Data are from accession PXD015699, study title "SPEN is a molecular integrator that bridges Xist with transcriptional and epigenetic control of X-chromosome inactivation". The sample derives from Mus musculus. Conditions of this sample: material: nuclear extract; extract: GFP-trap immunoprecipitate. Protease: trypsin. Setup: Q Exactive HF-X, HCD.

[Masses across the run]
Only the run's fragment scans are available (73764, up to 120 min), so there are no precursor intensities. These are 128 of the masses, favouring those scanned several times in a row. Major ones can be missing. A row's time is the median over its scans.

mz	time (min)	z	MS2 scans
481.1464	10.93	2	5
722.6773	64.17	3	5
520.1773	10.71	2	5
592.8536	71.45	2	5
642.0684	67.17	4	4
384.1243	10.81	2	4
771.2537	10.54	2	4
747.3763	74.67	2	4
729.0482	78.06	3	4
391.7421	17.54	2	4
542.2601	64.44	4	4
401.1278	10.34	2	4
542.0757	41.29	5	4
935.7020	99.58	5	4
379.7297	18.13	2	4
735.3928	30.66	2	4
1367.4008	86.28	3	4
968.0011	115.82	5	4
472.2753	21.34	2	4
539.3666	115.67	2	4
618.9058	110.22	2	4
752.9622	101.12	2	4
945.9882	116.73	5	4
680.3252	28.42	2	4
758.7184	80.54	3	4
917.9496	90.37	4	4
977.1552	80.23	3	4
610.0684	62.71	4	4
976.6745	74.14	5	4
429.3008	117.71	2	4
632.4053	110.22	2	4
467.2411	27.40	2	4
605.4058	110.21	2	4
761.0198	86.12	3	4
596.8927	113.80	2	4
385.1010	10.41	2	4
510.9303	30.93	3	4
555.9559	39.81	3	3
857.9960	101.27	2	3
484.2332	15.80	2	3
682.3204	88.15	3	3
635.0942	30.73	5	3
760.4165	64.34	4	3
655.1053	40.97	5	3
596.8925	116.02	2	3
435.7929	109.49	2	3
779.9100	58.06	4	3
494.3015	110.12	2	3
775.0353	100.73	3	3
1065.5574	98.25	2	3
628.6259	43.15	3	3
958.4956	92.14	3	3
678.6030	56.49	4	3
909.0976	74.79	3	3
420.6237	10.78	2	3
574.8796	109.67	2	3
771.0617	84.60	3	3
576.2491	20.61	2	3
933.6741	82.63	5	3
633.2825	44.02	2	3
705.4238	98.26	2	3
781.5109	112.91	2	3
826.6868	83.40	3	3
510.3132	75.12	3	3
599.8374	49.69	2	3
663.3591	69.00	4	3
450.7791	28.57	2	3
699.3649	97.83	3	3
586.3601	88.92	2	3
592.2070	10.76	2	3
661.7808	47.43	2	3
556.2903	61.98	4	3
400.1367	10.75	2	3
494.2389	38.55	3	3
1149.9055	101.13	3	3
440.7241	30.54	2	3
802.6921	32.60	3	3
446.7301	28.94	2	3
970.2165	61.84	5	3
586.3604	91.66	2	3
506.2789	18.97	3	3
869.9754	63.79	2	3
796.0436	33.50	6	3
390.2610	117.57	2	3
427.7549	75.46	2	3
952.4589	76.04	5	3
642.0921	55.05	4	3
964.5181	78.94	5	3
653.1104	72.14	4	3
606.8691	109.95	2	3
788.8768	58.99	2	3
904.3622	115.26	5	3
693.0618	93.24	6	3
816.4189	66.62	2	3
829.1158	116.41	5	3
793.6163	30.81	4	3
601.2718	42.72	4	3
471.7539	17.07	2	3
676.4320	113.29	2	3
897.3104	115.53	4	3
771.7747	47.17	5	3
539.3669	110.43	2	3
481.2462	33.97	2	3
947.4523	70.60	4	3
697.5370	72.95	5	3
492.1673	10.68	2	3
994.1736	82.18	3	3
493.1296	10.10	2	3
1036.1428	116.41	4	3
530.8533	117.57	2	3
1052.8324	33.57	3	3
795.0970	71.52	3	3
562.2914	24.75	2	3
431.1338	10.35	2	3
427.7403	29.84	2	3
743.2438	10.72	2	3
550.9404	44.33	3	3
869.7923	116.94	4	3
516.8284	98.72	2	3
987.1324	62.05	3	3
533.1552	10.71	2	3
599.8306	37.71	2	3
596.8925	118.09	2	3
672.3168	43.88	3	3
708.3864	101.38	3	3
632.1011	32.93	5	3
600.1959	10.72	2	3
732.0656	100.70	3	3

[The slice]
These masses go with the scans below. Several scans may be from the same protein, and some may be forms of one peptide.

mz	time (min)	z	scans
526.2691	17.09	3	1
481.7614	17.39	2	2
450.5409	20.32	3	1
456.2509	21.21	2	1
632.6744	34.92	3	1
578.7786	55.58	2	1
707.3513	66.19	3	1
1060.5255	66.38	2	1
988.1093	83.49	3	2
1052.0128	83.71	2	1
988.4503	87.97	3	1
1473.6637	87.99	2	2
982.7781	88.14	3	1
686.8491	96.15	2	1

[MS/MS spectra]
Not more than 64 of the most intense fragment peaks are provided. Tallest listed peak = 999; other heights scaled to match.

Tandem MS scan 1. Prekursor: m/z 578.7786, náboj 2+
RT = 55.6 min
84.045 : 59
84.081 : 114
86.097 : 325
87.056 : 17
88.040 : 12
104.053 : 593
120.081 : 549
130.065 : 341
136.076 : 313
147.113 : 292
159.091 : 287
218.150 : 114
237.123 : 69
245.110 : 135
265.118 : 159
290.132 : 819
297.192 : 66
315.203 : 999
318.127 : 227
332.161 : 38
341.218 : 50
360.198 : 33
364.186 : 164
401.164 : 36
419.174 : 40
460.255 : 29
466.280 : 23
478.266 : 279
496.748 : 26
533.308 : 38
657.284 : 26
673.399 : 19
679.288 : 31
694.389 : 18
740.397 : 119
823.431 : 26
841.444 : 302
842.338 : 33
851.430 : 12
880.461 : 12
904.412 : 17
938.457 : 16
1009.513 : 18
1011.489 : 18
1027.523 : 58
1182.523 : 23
Peak labels: no assignments
What it could be: unknown

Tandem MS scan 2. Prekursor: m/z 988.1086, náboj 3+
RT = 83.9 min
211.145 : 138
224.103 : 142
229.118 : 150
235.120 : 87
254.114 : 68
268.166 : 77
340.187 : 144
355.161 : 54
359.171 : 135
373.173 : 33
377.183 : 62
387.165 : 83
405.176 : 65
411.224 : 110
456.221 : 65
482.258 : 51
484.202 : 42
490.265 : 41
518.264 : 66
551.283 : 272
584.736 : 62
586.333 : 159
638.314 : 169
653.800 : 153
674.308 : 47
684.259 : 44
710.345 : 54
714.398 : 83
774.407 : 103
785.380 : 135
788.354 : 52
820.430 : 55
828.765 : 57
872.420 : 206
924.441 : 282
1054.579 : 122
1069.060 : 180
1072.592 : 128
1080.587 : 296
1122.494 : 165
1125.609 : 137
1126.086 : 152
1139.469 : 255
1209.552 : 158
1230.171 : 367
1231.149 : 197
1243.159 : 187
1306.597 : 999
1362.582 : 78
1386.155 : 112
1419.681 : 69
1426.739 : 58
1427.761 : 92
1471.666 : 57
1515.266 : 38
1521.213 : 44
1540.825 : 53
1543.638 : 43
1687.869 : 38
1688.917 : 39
Peak labels: 551.28 -> y5, 638.31 -> y6 +S, 785.38 -> y7 +F, 872.42 -> y8 +S, 1209.55 -> y11 +SSY, 1306.60 -> y12 +P, 653.80 -> y12^2, 1419.68 -> y13 +L, 710.35 -> y13^2, 456.22 -> b5, 1139.47 -> b10, 1543.64 -> b14, 268.17 -> internal PAV, 405.18 -> internal YPGS, 518.26 -> internal PGSYL
What it could be:
* GMPAVMM[Oxidation]QNYPGSYLPSSYSFSPYGSK | tentative
* GMPAVM[Oxidation]MQNYPGSYLPSSYSFSPYGSK | tentative
From: Zinc finger protein 609 (Znf609, Q8BZ47)

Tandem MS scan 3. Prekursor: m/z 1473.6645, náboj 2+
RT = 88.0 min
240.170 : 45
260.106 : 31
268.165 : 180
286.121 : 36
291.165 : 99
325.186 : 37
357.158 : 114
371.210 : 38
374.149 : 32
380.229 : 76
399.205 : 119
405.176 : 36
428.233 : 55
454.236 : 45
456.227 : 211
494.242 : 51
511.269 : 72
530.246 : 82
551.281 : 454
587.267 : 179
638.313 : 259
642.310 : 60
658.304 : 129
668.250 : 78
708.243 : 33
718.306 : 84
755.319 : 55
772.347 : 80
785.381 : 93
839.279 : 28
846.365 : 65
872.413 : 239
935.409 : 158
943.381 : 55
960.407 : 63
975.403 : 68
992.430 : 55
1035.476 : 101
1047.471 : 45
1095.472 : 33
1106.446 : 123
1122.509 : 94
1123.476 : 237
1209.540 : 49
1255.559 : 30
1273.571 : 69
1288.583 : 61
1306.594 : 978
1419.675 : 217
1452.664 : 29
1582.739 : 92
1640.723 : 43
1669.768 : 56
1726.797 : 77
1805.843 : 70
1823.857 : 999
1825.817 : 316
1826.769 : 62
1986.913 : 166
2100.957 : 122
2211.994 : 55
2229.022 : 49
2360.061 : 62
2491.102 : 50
Peak labels: 291.17 -> y3 +GSK, 551.28 -> y5 +PY, 638.31 -> y6 +S, 785.38 -> y7 +F, 872.41 -> y8 +S, 1035.48 -> y9 +Y, 1122.51 -> y10 +S, 1209.54 -> y11 +S, 1306.59 -> y12 +P, 1419.68 -> y13 +L, 1582.74 -> y14 +Y, 1669.77 -> y15 +S, 1726.80 -> y16 +G, 1823.86 -> y17 +P, 1986.91 -> y18 +Y, 2100.96 -> y19 +N, 2229.02 -> y20 +Q, 2360.06 -> y21 +M, 2491.10 -> y22 +M, 286.12 -> b3 +GMP, 357.16 -> b4 +A, 456.23 -> b5 +V, 587.27 -> b6 +M, 718.31 -> b7 +M, 846.37 -> b8 +Q, 960.41 -> b9 +N, 1123.48 -> b10 +Y, 1640.72 -> b15, 1288.58 -> y12-H2O, 1805.84 -> y17-H2O, 2211.99 -> y20-NH3, 943.38 -> b9-NH3, 1106.45 -> b10-NH3, 428.23 -> a5, 1095.47 -> a10, 260.11 -> internal MQ, 268.17 -> internal PAV, 374.15 -> internal MQN, 399.21 -> internal MPAV, 405.18 -> internal YPGS, 530.25 -> internal PAVMM, 658.30 -> internal PAVMMQ
What it could be:
* GMPAVMMQNYPGSYLPSSYSFSPYGSK | confident
From: Zinc finger protein 609 (Znf609, Q8BZ47)

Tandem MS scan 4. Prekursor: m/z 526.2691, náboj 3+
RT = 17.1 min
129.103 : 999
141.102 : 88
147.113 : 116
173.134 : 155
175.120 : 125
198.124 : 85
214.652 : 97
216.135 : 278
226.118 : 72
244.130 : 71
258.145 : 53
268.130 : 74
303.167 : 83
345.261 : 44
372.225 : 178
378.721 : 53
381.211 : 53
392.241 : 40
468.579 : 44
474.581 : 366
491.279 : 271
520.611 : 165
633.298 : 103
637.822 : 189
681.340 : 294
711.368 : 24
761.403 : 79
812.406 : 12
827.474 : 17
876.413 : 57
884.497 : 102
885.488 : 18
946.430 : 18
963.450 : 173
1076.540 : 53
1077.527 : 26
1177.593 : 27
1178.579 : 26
Peak labels: 175.12 -> y1 +R, 633.30 -> y5, 761.40 -> y6 +K, 876.41 -> y7 +D, 963.45 -> y8 +S, 1076.54 -> y9 +I, 1177.59 -> y10 +T, 637.82 -> y11^2 +P, 681.34 -> y12^2 +S, 216.14 -> b2 +SK, 303.17 -> b3 +S, 946.43 -> y8-NH3, 198.12 -> b2-H2O
What it could be:
* SKSPTISDKNSQER | confident
From: Zinc finger protein 609 (Znf609, Q8BZ47)

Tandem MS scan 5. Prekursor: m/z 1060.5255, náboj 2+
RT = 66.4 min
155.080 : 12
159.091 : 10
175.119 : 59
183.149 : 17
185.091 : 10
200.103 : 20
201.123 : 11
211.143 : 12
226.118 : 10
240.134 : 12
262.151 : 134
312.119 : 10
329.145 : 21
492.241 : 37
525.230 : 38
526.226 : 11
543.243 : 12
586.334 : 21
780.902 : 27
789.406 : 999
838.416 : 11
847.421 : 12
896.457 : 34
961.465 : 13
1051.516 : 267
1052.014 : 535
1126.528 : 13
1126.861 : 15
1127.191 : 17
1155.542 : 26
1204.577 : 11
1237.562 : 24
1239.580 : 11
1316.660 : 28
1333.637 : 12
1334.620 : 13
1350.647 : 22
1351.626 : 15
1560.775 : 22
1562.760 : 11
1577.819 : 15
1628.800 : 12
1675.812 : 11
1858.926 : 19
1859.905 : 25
Peak labels: 175.12 -> y1 +R, 262.15 -> y2 +S, 492.24 -> y4 +TE, 1577.82 -> y12, 789.41 -> y12^2, 896.46 -> y14^2 +VD, 200.10 -> b2 +QA, 329.15 -> b3 +E, 543.24 -> b5 +VD, 1628.80 -> b13, 1237.56 -> y9-NH3, 1350.65 -> y10-NH3, 1560.78 -> y12-NH3, 780.90 -> y12-NH3^2, 1675.81 -> y13-NH3, 838.42 -> y13-NH3^2, 312.12 -> b3-NH3, 525.23 -> b5-H2O, 1051.52 -> prec-H2O^2, 1052.01 -> prec-NH3^2, 183.15 -> internal PI-CO, 211.14 -> internal PI, 159.09 -> immonium W
What it could be:
* QAEVDPILWYRQETESR | fairly confident
From: Zinc finger protein 609 (Znf609, Q8BZ47)

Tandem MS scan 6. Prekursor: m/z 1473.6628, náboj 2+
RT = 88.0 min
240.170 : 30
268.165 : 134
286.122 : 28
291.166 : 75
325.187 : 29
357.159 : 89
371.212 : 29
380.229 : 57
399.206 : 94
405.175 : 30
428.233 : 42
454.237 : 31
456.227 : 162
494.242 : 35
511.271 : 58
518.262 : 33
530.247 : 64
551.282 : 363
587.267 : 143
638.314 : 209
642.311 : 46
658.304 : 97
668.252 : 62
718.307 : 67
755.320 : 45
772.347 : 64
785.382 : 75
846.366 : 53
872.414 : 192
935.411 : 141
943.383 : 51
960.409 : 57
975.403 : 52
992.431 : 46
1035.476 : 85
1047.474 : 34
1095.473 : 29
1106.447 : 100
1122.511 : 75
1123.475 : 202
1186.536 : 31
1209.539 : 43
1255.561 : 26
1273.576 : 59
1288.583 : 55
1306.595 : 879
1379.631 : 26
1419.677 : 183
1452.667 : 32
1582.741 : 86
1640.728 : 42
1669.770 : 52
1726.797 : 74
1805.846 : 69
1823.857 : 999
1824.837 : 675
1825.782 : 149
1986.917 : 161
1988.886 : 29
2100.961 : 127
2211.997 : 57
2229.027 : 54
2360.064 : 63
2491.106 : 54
Same precursor as scan 3 and at about the same time. Shared peaks include scan 3's y15, y16, y17, y18, y19, y20, y21 and y22.
Peak labels: 291.17 -> y3 +GSK, 551.28 -> y5 +PY, 638.31 -> y6 +S, 785.38 -> y7 +F, 872.41 -> y8 +S, 1035.48 -> y9 +Y, 1122.51 -> y10 +S, 1209.54 -> y11 +S, 1306.60 -> y12 +P, 1419.68 -> y13 +L, 1582.74 -> y14 +Y, 1669.77 -> y15 +S, 1726.80 -> y16 +G, 1823.86 -> y17 +P, 1986.92 -> y18 +Y, 2100.96 -> y19 +N, 2229.03 -> y20 +Q, 2360.06 -> y21 +M, 2491.11 -> y22 +M, 1379.63 -> y25^2 +PAV, 286.12 -> b3 +GMP, 357.16 -> b4 +A, 456.23 -> b5 +V, 587.27 -> b6 +M, 718.31 -> b7 +M, 846.37 -> b8 +Q, 960.41 -> b9 +N, 1123.48 -> b10 +Y, 1640.73 -> b15, 1288.58 -> y12-H2O, 1805.85 -> y17-H2O, 2212.00 -> y20-NH3, 943.38 -> b9-NH3, 1106.45 -> b10-NH3, 428.23 -> a5, 1095.47 -> a10, 268.17 -> internal PAV, 399.21 -> internal MPAV, 405.18 -> internal YPGS, 518.26 -> internal PGSYL, 530.25 -> internal PAVMM, 658.30 -> internal PAVMMQ
What it could be:
* GMPAVMMQNYPGSYLPSSYSFSPYGSK | confident
From: Zinc finger protein 609 (Znf609, Q8BZ47)

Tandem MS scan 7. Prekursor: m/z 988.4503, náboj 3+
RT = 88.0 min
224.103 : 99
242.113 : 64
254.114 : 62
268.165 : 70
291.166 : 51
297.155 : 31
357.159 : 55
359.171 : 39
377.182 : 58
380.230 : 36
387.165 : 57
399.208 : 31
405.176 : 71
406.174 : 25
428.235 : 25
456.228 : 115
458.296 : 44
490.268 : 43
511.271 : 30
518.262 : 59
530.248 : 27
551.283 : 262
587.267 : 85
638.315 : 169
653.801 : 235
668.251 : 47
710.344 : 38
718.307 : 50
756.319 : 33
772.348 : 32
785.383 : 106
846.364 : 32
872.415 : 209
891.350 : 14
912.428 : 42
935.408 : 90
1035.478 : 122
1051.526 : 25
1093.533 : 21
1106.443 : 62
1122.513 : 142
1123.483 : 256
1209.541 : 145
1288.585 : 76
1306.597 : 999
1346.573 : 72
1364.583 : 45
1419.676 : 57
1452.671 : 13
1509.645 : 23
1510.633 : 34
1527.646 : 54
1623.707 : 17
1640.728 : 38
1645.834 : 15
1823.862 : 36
Peak labels: 291.17 -> y3 +GSK, 551.28 -> y5 +PY, 638.32 -> y6 +S, 785.38 -> y7 +F, 872.42 -> y8 +S, 1035.48 -> y9 +Y, 1122.51 -> y10 +S, 1209.54 -> y11 +S, 1306.60 -> y12 +P, 653.80 -> y12^2, 1419.68 -> y13 +L, 710.34 -> y13^2, 357.16 -> b4, 456.23 -> b5 +V, 587.27 -> b6 +M, 718.31 -> b7 +M, 846.36 -> b8 +Q, 1123.48 -> b10 +NY, 1288.59 -> y12-H2O, 1106.44 -> b10-NH3, 428.24 -> a5, 268.17 -> internal PAV, 399.21 -> internal MPAV, 405.18 -> internal SPYG, 406.17 -> internal QNY, 530.25 -> internal PAVMM
What it could be:
* GMPAVMMQNYP[Oxidation]GSYLPSSYSFSPYGSK selected as M+1 | fairly confident
From: Zinc finger protein 609 (Znf609, Q8BZ47)

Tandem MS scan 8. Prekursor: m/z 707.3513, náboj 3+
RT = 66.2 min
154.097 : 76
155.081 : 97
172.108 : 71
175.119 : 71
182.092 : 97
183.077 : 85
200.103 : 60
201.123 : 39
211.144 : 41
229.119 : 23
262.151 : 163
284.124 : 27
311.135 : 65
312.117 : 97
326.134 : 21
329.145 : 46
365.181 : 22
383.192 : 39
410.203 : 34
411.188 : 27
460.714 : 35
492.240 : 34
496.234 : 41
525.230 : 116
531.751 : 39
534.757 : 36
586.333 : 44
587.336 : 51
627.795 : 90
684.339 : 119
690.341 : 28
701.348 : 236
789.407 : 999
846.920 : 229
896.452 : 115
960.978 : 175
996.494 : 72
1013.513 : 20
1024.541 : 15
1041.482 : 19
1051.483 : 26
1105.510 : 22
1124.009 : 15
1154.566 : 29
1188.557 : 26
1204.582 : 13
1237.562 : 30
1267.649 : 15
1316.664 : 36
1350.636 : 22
The same neutral mass as scan 5, in a different charge state and at about the same time. Shared peaks include that scan's b2, b3, y1, y2, y4, y12^2 and y14^2.
Peak labels: 175.12 -> y1 +R, 262.15 -> y2 +S, 492.24 -> y4 +TE, 534.76 -> y8^2, 627.80 -> y9^2 +W, 684.34 -> y10^2 +L, 789.41 -> y12^2 +PI, 846.92 -> y13^2 +D, 896.45 -> y14^2 +V, 960.98 -> y15^2 +E, 996.49 -> y16^2 +A, 200.10 -> b2 +QA, 329.15 -> b3 +E, 1051.48 -> y8-NH3, 1237.56 -> y9-NH3, 1350.64 -> y10-NH3, 182.09 -> b2-H2O, 183.08 -> b2-NH3, 311.14 -> b3-H2O, 312.12 -> b3-NH3, 410.20 -> b4-H2O, 411.19 -> b4-NH3, 525.23 -> b5-H2O, 172.11 -> a2, 701.35 -> prec-H2O^3, 201.12 -> internal EV-CO, 211.14 -> internal PI, 229.12 -> internal EV
What it could be:
* QAEVDPILWYRQETESR | confident
From: Zinc finger protein 609 (Znf609, Q8BZ47)

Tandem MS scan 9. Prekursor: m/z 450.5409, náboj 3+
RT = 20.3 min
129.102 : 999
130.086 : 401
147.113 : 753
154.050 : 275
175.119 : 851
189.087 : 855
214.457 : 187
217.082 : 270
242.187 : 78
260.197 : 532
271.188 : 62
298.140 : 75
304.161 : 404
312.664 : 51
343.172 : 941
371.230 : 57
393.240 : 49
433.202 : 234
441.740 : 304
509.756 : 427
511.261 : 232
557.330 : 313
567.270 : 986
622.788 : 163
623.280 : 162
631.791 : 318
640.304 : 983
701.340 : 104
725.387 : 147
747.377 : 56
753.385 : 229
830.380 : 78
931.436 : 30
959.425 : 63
Peak labels: 175.12 -> y1 +R, 304.16 -> y2 +E, 433.20 -> y3 +E, 747.38 -> y5 +WK, 509.76 -> y7^2 +DR, 567.27 -> y8^2 +D, 631.79 -> y9^2 +E, 217.08 -> b2 +SE, 622.79 -> y9-H2O^2, 623.28 -> y9-NH3^2, 189.09 -> a2
What it could be:
* SEDDRWKEER | confident
From: Zinc finger protein 609 (Znf609, Q8BZ47)
Probable second peptide in the scan: RADPAELK (2+, m/z 450.25): 147.11 -> y1, 260.20 -> y2, 343.17 -> b3, 511.26 -> b5, 557.33 -> y5, 640.30 -> b6, 753.39 -> b7

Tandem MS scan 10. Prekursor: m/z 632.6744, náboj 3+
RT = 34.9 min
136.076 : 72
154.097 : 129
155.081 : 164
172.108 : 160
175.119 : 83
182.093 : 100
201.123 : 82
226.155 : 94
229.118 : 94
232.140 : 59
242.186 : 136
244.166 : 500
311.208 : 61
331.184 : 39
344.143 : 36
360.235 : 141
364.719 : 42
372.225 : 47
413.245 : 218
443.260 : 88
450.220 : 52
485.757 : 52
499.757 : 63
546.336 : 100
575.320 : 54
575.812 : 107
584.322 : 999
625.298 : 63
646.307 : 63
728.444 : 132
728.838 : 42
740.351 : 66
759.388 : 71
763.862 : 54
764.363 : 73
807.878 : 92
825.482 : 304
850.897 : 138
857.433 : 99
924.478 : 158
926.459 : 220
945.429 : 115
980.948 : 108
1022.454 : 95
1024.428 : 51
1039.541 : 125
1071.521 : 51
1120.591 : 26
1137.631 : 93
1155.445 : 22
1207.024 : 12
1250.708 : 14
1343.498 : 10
Peak labels: 364.72 -> y7^2, 825.48 -> y8 +P, 413.25 -> y8^2, 1137.63 -> y11 +PSQ, 1250.71 -> y12 +L, 229.12 -> b2 +LD, 344.14 -> b3 +D, 646.31 -> b6 +SSK, 759.39 -> b7 +L, 1071.52 -> b10 +PSQ, 1120.59 -> y11-NH3, 201.12 -> a2
What it could be:
* LDDSSKLPSQPPEGLKGK | fairly confident
From: Zinc finger protein 609 (Znf609, Q8BZ47)

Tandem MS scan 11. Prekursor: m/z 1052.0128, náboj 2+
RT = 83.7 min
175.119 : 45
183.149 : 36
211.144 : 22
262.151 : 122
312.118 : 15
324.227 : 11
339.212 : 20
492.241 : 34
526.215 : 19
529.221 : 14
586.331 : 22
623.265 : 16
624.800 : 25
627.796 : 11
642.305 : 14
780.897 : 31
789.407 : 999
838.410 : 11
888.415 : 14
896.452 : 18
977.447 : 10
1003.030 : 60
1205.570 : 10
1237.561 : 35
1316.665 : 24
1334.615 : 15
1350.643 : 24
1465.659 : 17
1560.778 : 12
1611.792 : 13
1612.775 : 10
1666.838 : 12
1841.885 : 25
Compared with scan 8, this peptide measures about 17.02 Da lighter. Shared peaks include that scan's y1, y2, y4, y9^2, y12^2 and y14^2. Shifted by that mass: that scan's b3 to 312.12.
Peak labels: 175.12 -> y1 +R, 262.15 -> y2 +S, 492.24 -> y4 +TE, 627.80 -> y9^2, 789.41 -> y12^2 +PIL, 896.45 -> y14^2 +VD, 312.12 -> b3 +[Gln->pyro-Glu]-QAE, 526.22 -> b5 +VD, 623.27 -> b6 +P, 1611.79 -> b13, 1841.89 -> b15 +TE, 888.42 -> y7-NH3, 1237.56 -> y9-NH3, 1350.64 -> y10-NH3, 1560.78 -> y12-NH3, 780.90 -> y12-NH3^2, 838.41 -> y13-NH3^2, 183.15 -> internal PI-CO, 211.14 -> internal PI, 324.23 -> internal PIL
What it could be:
* [Gln->pyro-Glu]-QAEVDPILWYRQETESR | fairly confident
From: Zinc finger protein 609 (Znf609, Q8BZ47)

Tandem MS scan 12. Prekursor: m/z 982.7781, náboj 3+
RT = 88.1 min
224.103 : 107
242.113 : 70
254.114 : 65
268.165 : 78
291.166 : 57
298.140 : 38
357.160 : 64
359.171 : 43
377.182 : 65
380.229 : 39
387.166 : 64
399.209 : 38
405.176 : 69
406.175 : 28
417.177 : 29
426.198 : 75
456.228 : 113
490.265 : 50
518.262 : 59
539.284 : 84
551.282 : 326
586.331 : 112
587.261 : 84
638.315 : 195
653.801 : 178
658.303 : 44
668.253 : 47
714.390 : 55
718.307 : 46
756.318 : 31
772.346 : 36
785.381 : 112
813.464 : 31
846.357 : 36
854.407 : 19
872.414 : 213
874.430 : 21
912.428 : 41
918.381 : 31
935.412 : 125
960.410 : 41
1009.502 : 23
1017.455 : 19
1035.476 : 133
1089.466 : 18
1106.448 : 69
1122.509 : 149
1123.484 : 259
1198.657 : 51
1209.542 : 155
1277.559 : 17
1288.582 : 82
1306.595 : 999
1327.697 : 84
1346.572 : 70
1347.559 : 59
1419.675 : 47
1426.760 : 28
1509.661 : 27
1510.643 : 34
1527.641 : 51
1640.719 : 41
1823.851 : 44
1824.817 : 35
Same neutral mass as scan 6, at another charge and at about the same time. The peaks in common include scan 6's y7, y8, y9, y10, y11, y12, y13 and y17.
Peak labels: 291.17 -> y3 +GSK, 551.28 -> y5 +PY, 638.32 -> y6 +S, 785.38 -> y7 +F, 872.41 -> y8 +S, 1035.48 -> y9 +Y, 1122.51 -> y10 +S, 1209.54 -> y11 +S, 1306.60 -> y12 +P, 653.80 -> y12^2, 1419.68 -> y13 +L, 1823.85 -> y17, 912.43 -> y17^2, 357.16 -> b4, 456.23 -> b5 +V, 718.31 -> b7 +MM, 960.41 -> b9 +QN, 1123.48 -> b10 +Y, 1277.56 -> b12 +PG, 1527.64 -> b14 +SY, 1640.72 -> b15 +L, 1824.82 -> b17 +PS, 854.41 -> y8-H2O, 1288.58 -> y12-H2O, 1106.45 -> b10-NH3, 1346.57 -> b13-H2O, 1347.56 -> b13-NH3, 224.10 -> internal PGS-H2O, 242.11 -> internal PGS, 268.17 -> internal PAV, 399.21 -> internal MPAV, 405.18 -> internal YPGS, 406.18 -> internal QNY, 518.26 -> internal PGSYL, 658.30 -> internal PAVMMQ
What it could be:
* GMPAVMMQNYPGSYLPSSYSFSPYGSK | confident
From: Zinc finger protein 609 (Znf609, Q8BZ47)

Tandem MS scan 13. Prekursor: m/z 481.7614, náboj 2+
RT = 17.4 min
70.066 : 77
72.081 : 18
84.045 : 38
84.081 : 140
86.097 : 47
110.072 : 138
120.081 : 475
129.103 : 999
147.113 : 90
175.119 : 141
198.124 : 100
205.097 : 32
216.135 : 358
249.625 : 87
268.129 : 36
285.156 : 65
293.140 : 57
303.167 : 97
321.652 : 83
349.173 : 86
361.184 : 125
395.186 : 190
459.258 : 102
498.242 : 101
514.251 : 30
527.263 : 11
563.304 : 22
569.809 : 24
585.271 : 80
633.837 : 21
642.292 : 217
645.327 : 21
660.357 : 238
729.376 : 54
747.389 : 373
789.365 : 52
Compared with scan 4, this peptide measures about 614.28 Da lighter. The peaks in common include that scan's b2 and b3. Moved by the same mass: that scan's y8 to 349.17 (y3 here), y10 to 563.30 (y5 here).
Peak labels: 147.11 -> y1 +K, 349.17 -> y3 +SD, 563.30 -> y5 +TI, 660.36 -> y6 +P, 747.39 -> y7 +S, 216.14 -> b2 +SK, 303.17 -> b3 +S, 129.10 -> y1-H2O, 729.38 -> y7-H2O, 198.12 -> b2-H2O, 285.16 -> b3-H2O, 514.25 -> internal PTISD, 70.07 -> immonium P, 84.08 -> immonium K-NH3, 86.10 -> immonium L/I
What it could be:
* SKSPTISDK | confident
From: Zinc finger protein 609 (Znf609, Q8BZ47)

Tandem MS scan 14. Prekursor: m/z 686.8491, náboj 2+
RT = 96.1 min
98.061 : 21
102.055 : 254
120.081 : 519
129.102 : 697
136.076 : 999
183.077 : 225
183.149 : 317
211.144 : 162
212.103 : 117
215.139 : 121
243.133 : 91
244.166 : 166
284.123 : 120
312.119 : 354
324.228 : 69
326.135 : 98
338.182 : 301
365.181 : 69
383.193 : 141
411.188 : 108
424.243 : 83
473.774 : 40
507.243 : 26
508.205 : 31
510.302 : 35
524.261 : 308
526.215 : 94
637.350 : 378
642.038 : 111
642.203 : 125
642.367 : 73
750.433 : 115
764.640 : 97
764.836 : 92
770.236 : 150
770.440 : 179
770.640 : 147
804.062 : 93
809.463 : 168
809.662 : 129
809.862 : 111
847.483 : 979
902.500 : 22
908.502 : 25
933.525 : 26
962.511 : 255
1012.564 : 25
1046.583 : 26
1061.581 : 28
Compared with scan 11, the neutral mass is about 730.33 Da lighter. Recurring here: scan 11's b3 and b5. Moved by the same mass, divided by the ion's charge: that scan's y12^2 to 424.24 (y6^2 here).
Peak labels: 338.18 -> y2 +YR, 524.26 -> y3 +W, 637.35 -> y4 +L, 750.43 -> y5 +I, 847.48 -> y6 +P, 424.24 -> y6^2, 962.51 -> y7 +D, 1061.58 -> y8 +V, 183.08 -> b2 +[Gln->pyro-Glu]-QA, 312.12 -> b3 +E, 411.19 -> b4 +V, 526.22 -> b5 +D, 508.21 -> b5-H2O, 284.12 -> a3, 383.19 -> a4, 183.15 -> internal PI-CO, 211.14 -> internal PI, 324.23 -> internal PIL, 102.06 -> immonium E, 136.08 -> immonium Y
What it could be:
* [Gln->pyro-Glu]-QAEVDPILWYR | confident
From: Zinc finger protein 609 (Znf609, Q8BZ47)

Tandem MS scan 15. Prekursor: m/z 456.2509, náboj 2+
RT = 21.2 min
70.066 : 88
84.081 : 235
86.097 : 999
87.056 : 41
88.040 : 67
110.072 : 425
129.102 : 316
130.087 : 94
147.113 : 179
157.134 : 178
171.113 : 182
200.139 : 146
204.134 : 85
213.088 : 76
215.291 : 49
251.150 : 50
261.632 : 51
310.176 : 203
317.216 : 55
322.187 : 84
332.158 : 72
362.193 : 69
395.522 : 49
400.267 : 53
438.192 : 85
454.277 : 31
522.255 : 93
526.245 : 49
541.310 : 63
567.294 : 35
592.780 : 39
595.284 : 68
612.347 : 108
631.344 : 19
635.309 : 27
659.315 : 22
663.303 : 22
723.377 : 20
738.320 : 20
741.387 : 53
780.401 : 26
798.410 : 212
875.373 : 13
Peak labels: 147.11 -> y1 +K, 204.13 -> y2 +G, 317.22 -> y3 +L, 454.28 -> y4 +H, 541.31 -> y5 +S, 612.35 -> y6 +A, 741.39 -> y7 +E, 798.41 -> y8 +G, 171.11 -> b2 +LG, 595.28 -> b6, 129.10 -> y1-H2O, 130.09 -> y1-NH3, 723.38 -> y7-H2O, 362.19 -> y7-H2O^2, 780.40 -> y8-H2O, 251.15 -> internal HL, 84.08 -> immonium K-NH3, 86.10 -> immonium L/I, 110.07 -> immonium H
What it could be:
* LGEASHLGK | confident
From: Zinc finger protein 609 (Znf609, Q8BZ47)

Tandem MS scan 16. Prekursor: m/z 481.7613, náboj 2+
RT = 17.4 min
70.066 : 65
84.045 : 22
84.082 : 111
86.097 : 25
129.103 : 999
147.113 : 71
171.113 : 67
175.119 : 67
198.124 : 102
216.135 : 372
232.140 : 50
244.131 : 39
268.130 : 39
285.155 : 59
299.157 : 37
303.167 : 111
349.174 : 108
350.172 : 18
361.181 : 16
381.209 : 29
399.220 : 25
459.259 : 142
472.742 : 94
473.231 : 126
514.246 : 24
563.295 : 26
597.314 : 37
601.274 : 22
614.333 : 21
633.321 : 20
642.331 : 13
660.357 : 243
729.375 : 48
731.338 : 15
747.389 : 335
The same precursor as scan 13 and at about the same time. Recurring here: scan 13's b2, b3, y1, y3, y6 and y7.
Peak labels: 147.11 -> y1 +K, 349.17 -> y3 +SD, 660.36 -> y6 +PTI, 747.39 -> y7 +S, 216.14 -> b2 +SK, 303.17 -> b3 +S, 129.10 -> y1-H2O, 244.13 -> y2-H2O, 729.38 -> y7-H2O, 198.12 -> b2-H2O, 285.16 -> b3-H2O, 70.07 -> immonium P, 84.08 -> immonium K-NH3, 86.10 -> immonium L/I
What it could be:
* SKSPTISDK | confident
From: Zinc finger protein 609 (Znf609, Q8BZ47)

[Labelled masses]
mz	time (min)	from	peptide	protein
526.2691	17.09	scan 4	SKSPTISDKNSQER	Znf609
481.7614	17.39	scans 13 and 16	SKSPTISDK	Znf609
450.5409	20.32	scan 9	SEDDRWKEER	Znf609
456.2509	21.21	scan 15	LGEASHLGK	Znf609
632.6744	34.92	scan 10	LDDSSKLPSQPPEGLKGK	Znf609
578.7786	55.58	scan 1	unlabelled	-
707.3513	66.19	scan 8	QAEVDPILWYRQETESR	Znf609
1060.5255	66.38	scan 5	QAEVDPILWYRQETESR	Znf609
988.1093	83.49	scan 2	GMPAVMM[Oxidation]QNYPGSYLPSSYSFSPYGSK (site uncertain)	Znf609
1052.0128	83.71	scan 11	[Gln->pyro-Glu]-QAEVDPILWYRQETESR	Znf609
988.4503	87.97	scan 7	GMPAVMMQNYP[Oxidation]GSYLPSSYSFSPYGSK selected as M+1	Znf609
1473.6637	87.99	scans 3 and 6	GMPAVMMQNYPGSYLPSSYSFSPYGSK	Znf609
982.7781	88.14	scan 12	GMPAVMMQNYPGSYLPSSYSFSPYGSK	Znf609
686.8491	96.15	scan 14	[Gln->pyro-Glu]-QAEVDPILWYR	Znf609

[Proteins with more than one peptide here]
- Scans 2, 3, 4, 5, 6, 7, 8, 9, 10, 11, 12, 13, 14, 15 and 16: 8 peptides of Zinc finger protein 609 (Znf609, Q8BZ47). These scans cover residues 1085-1111, 1125-1141, 1156-1165, 1248-1274 and 1313-1326 of its 1413 residues.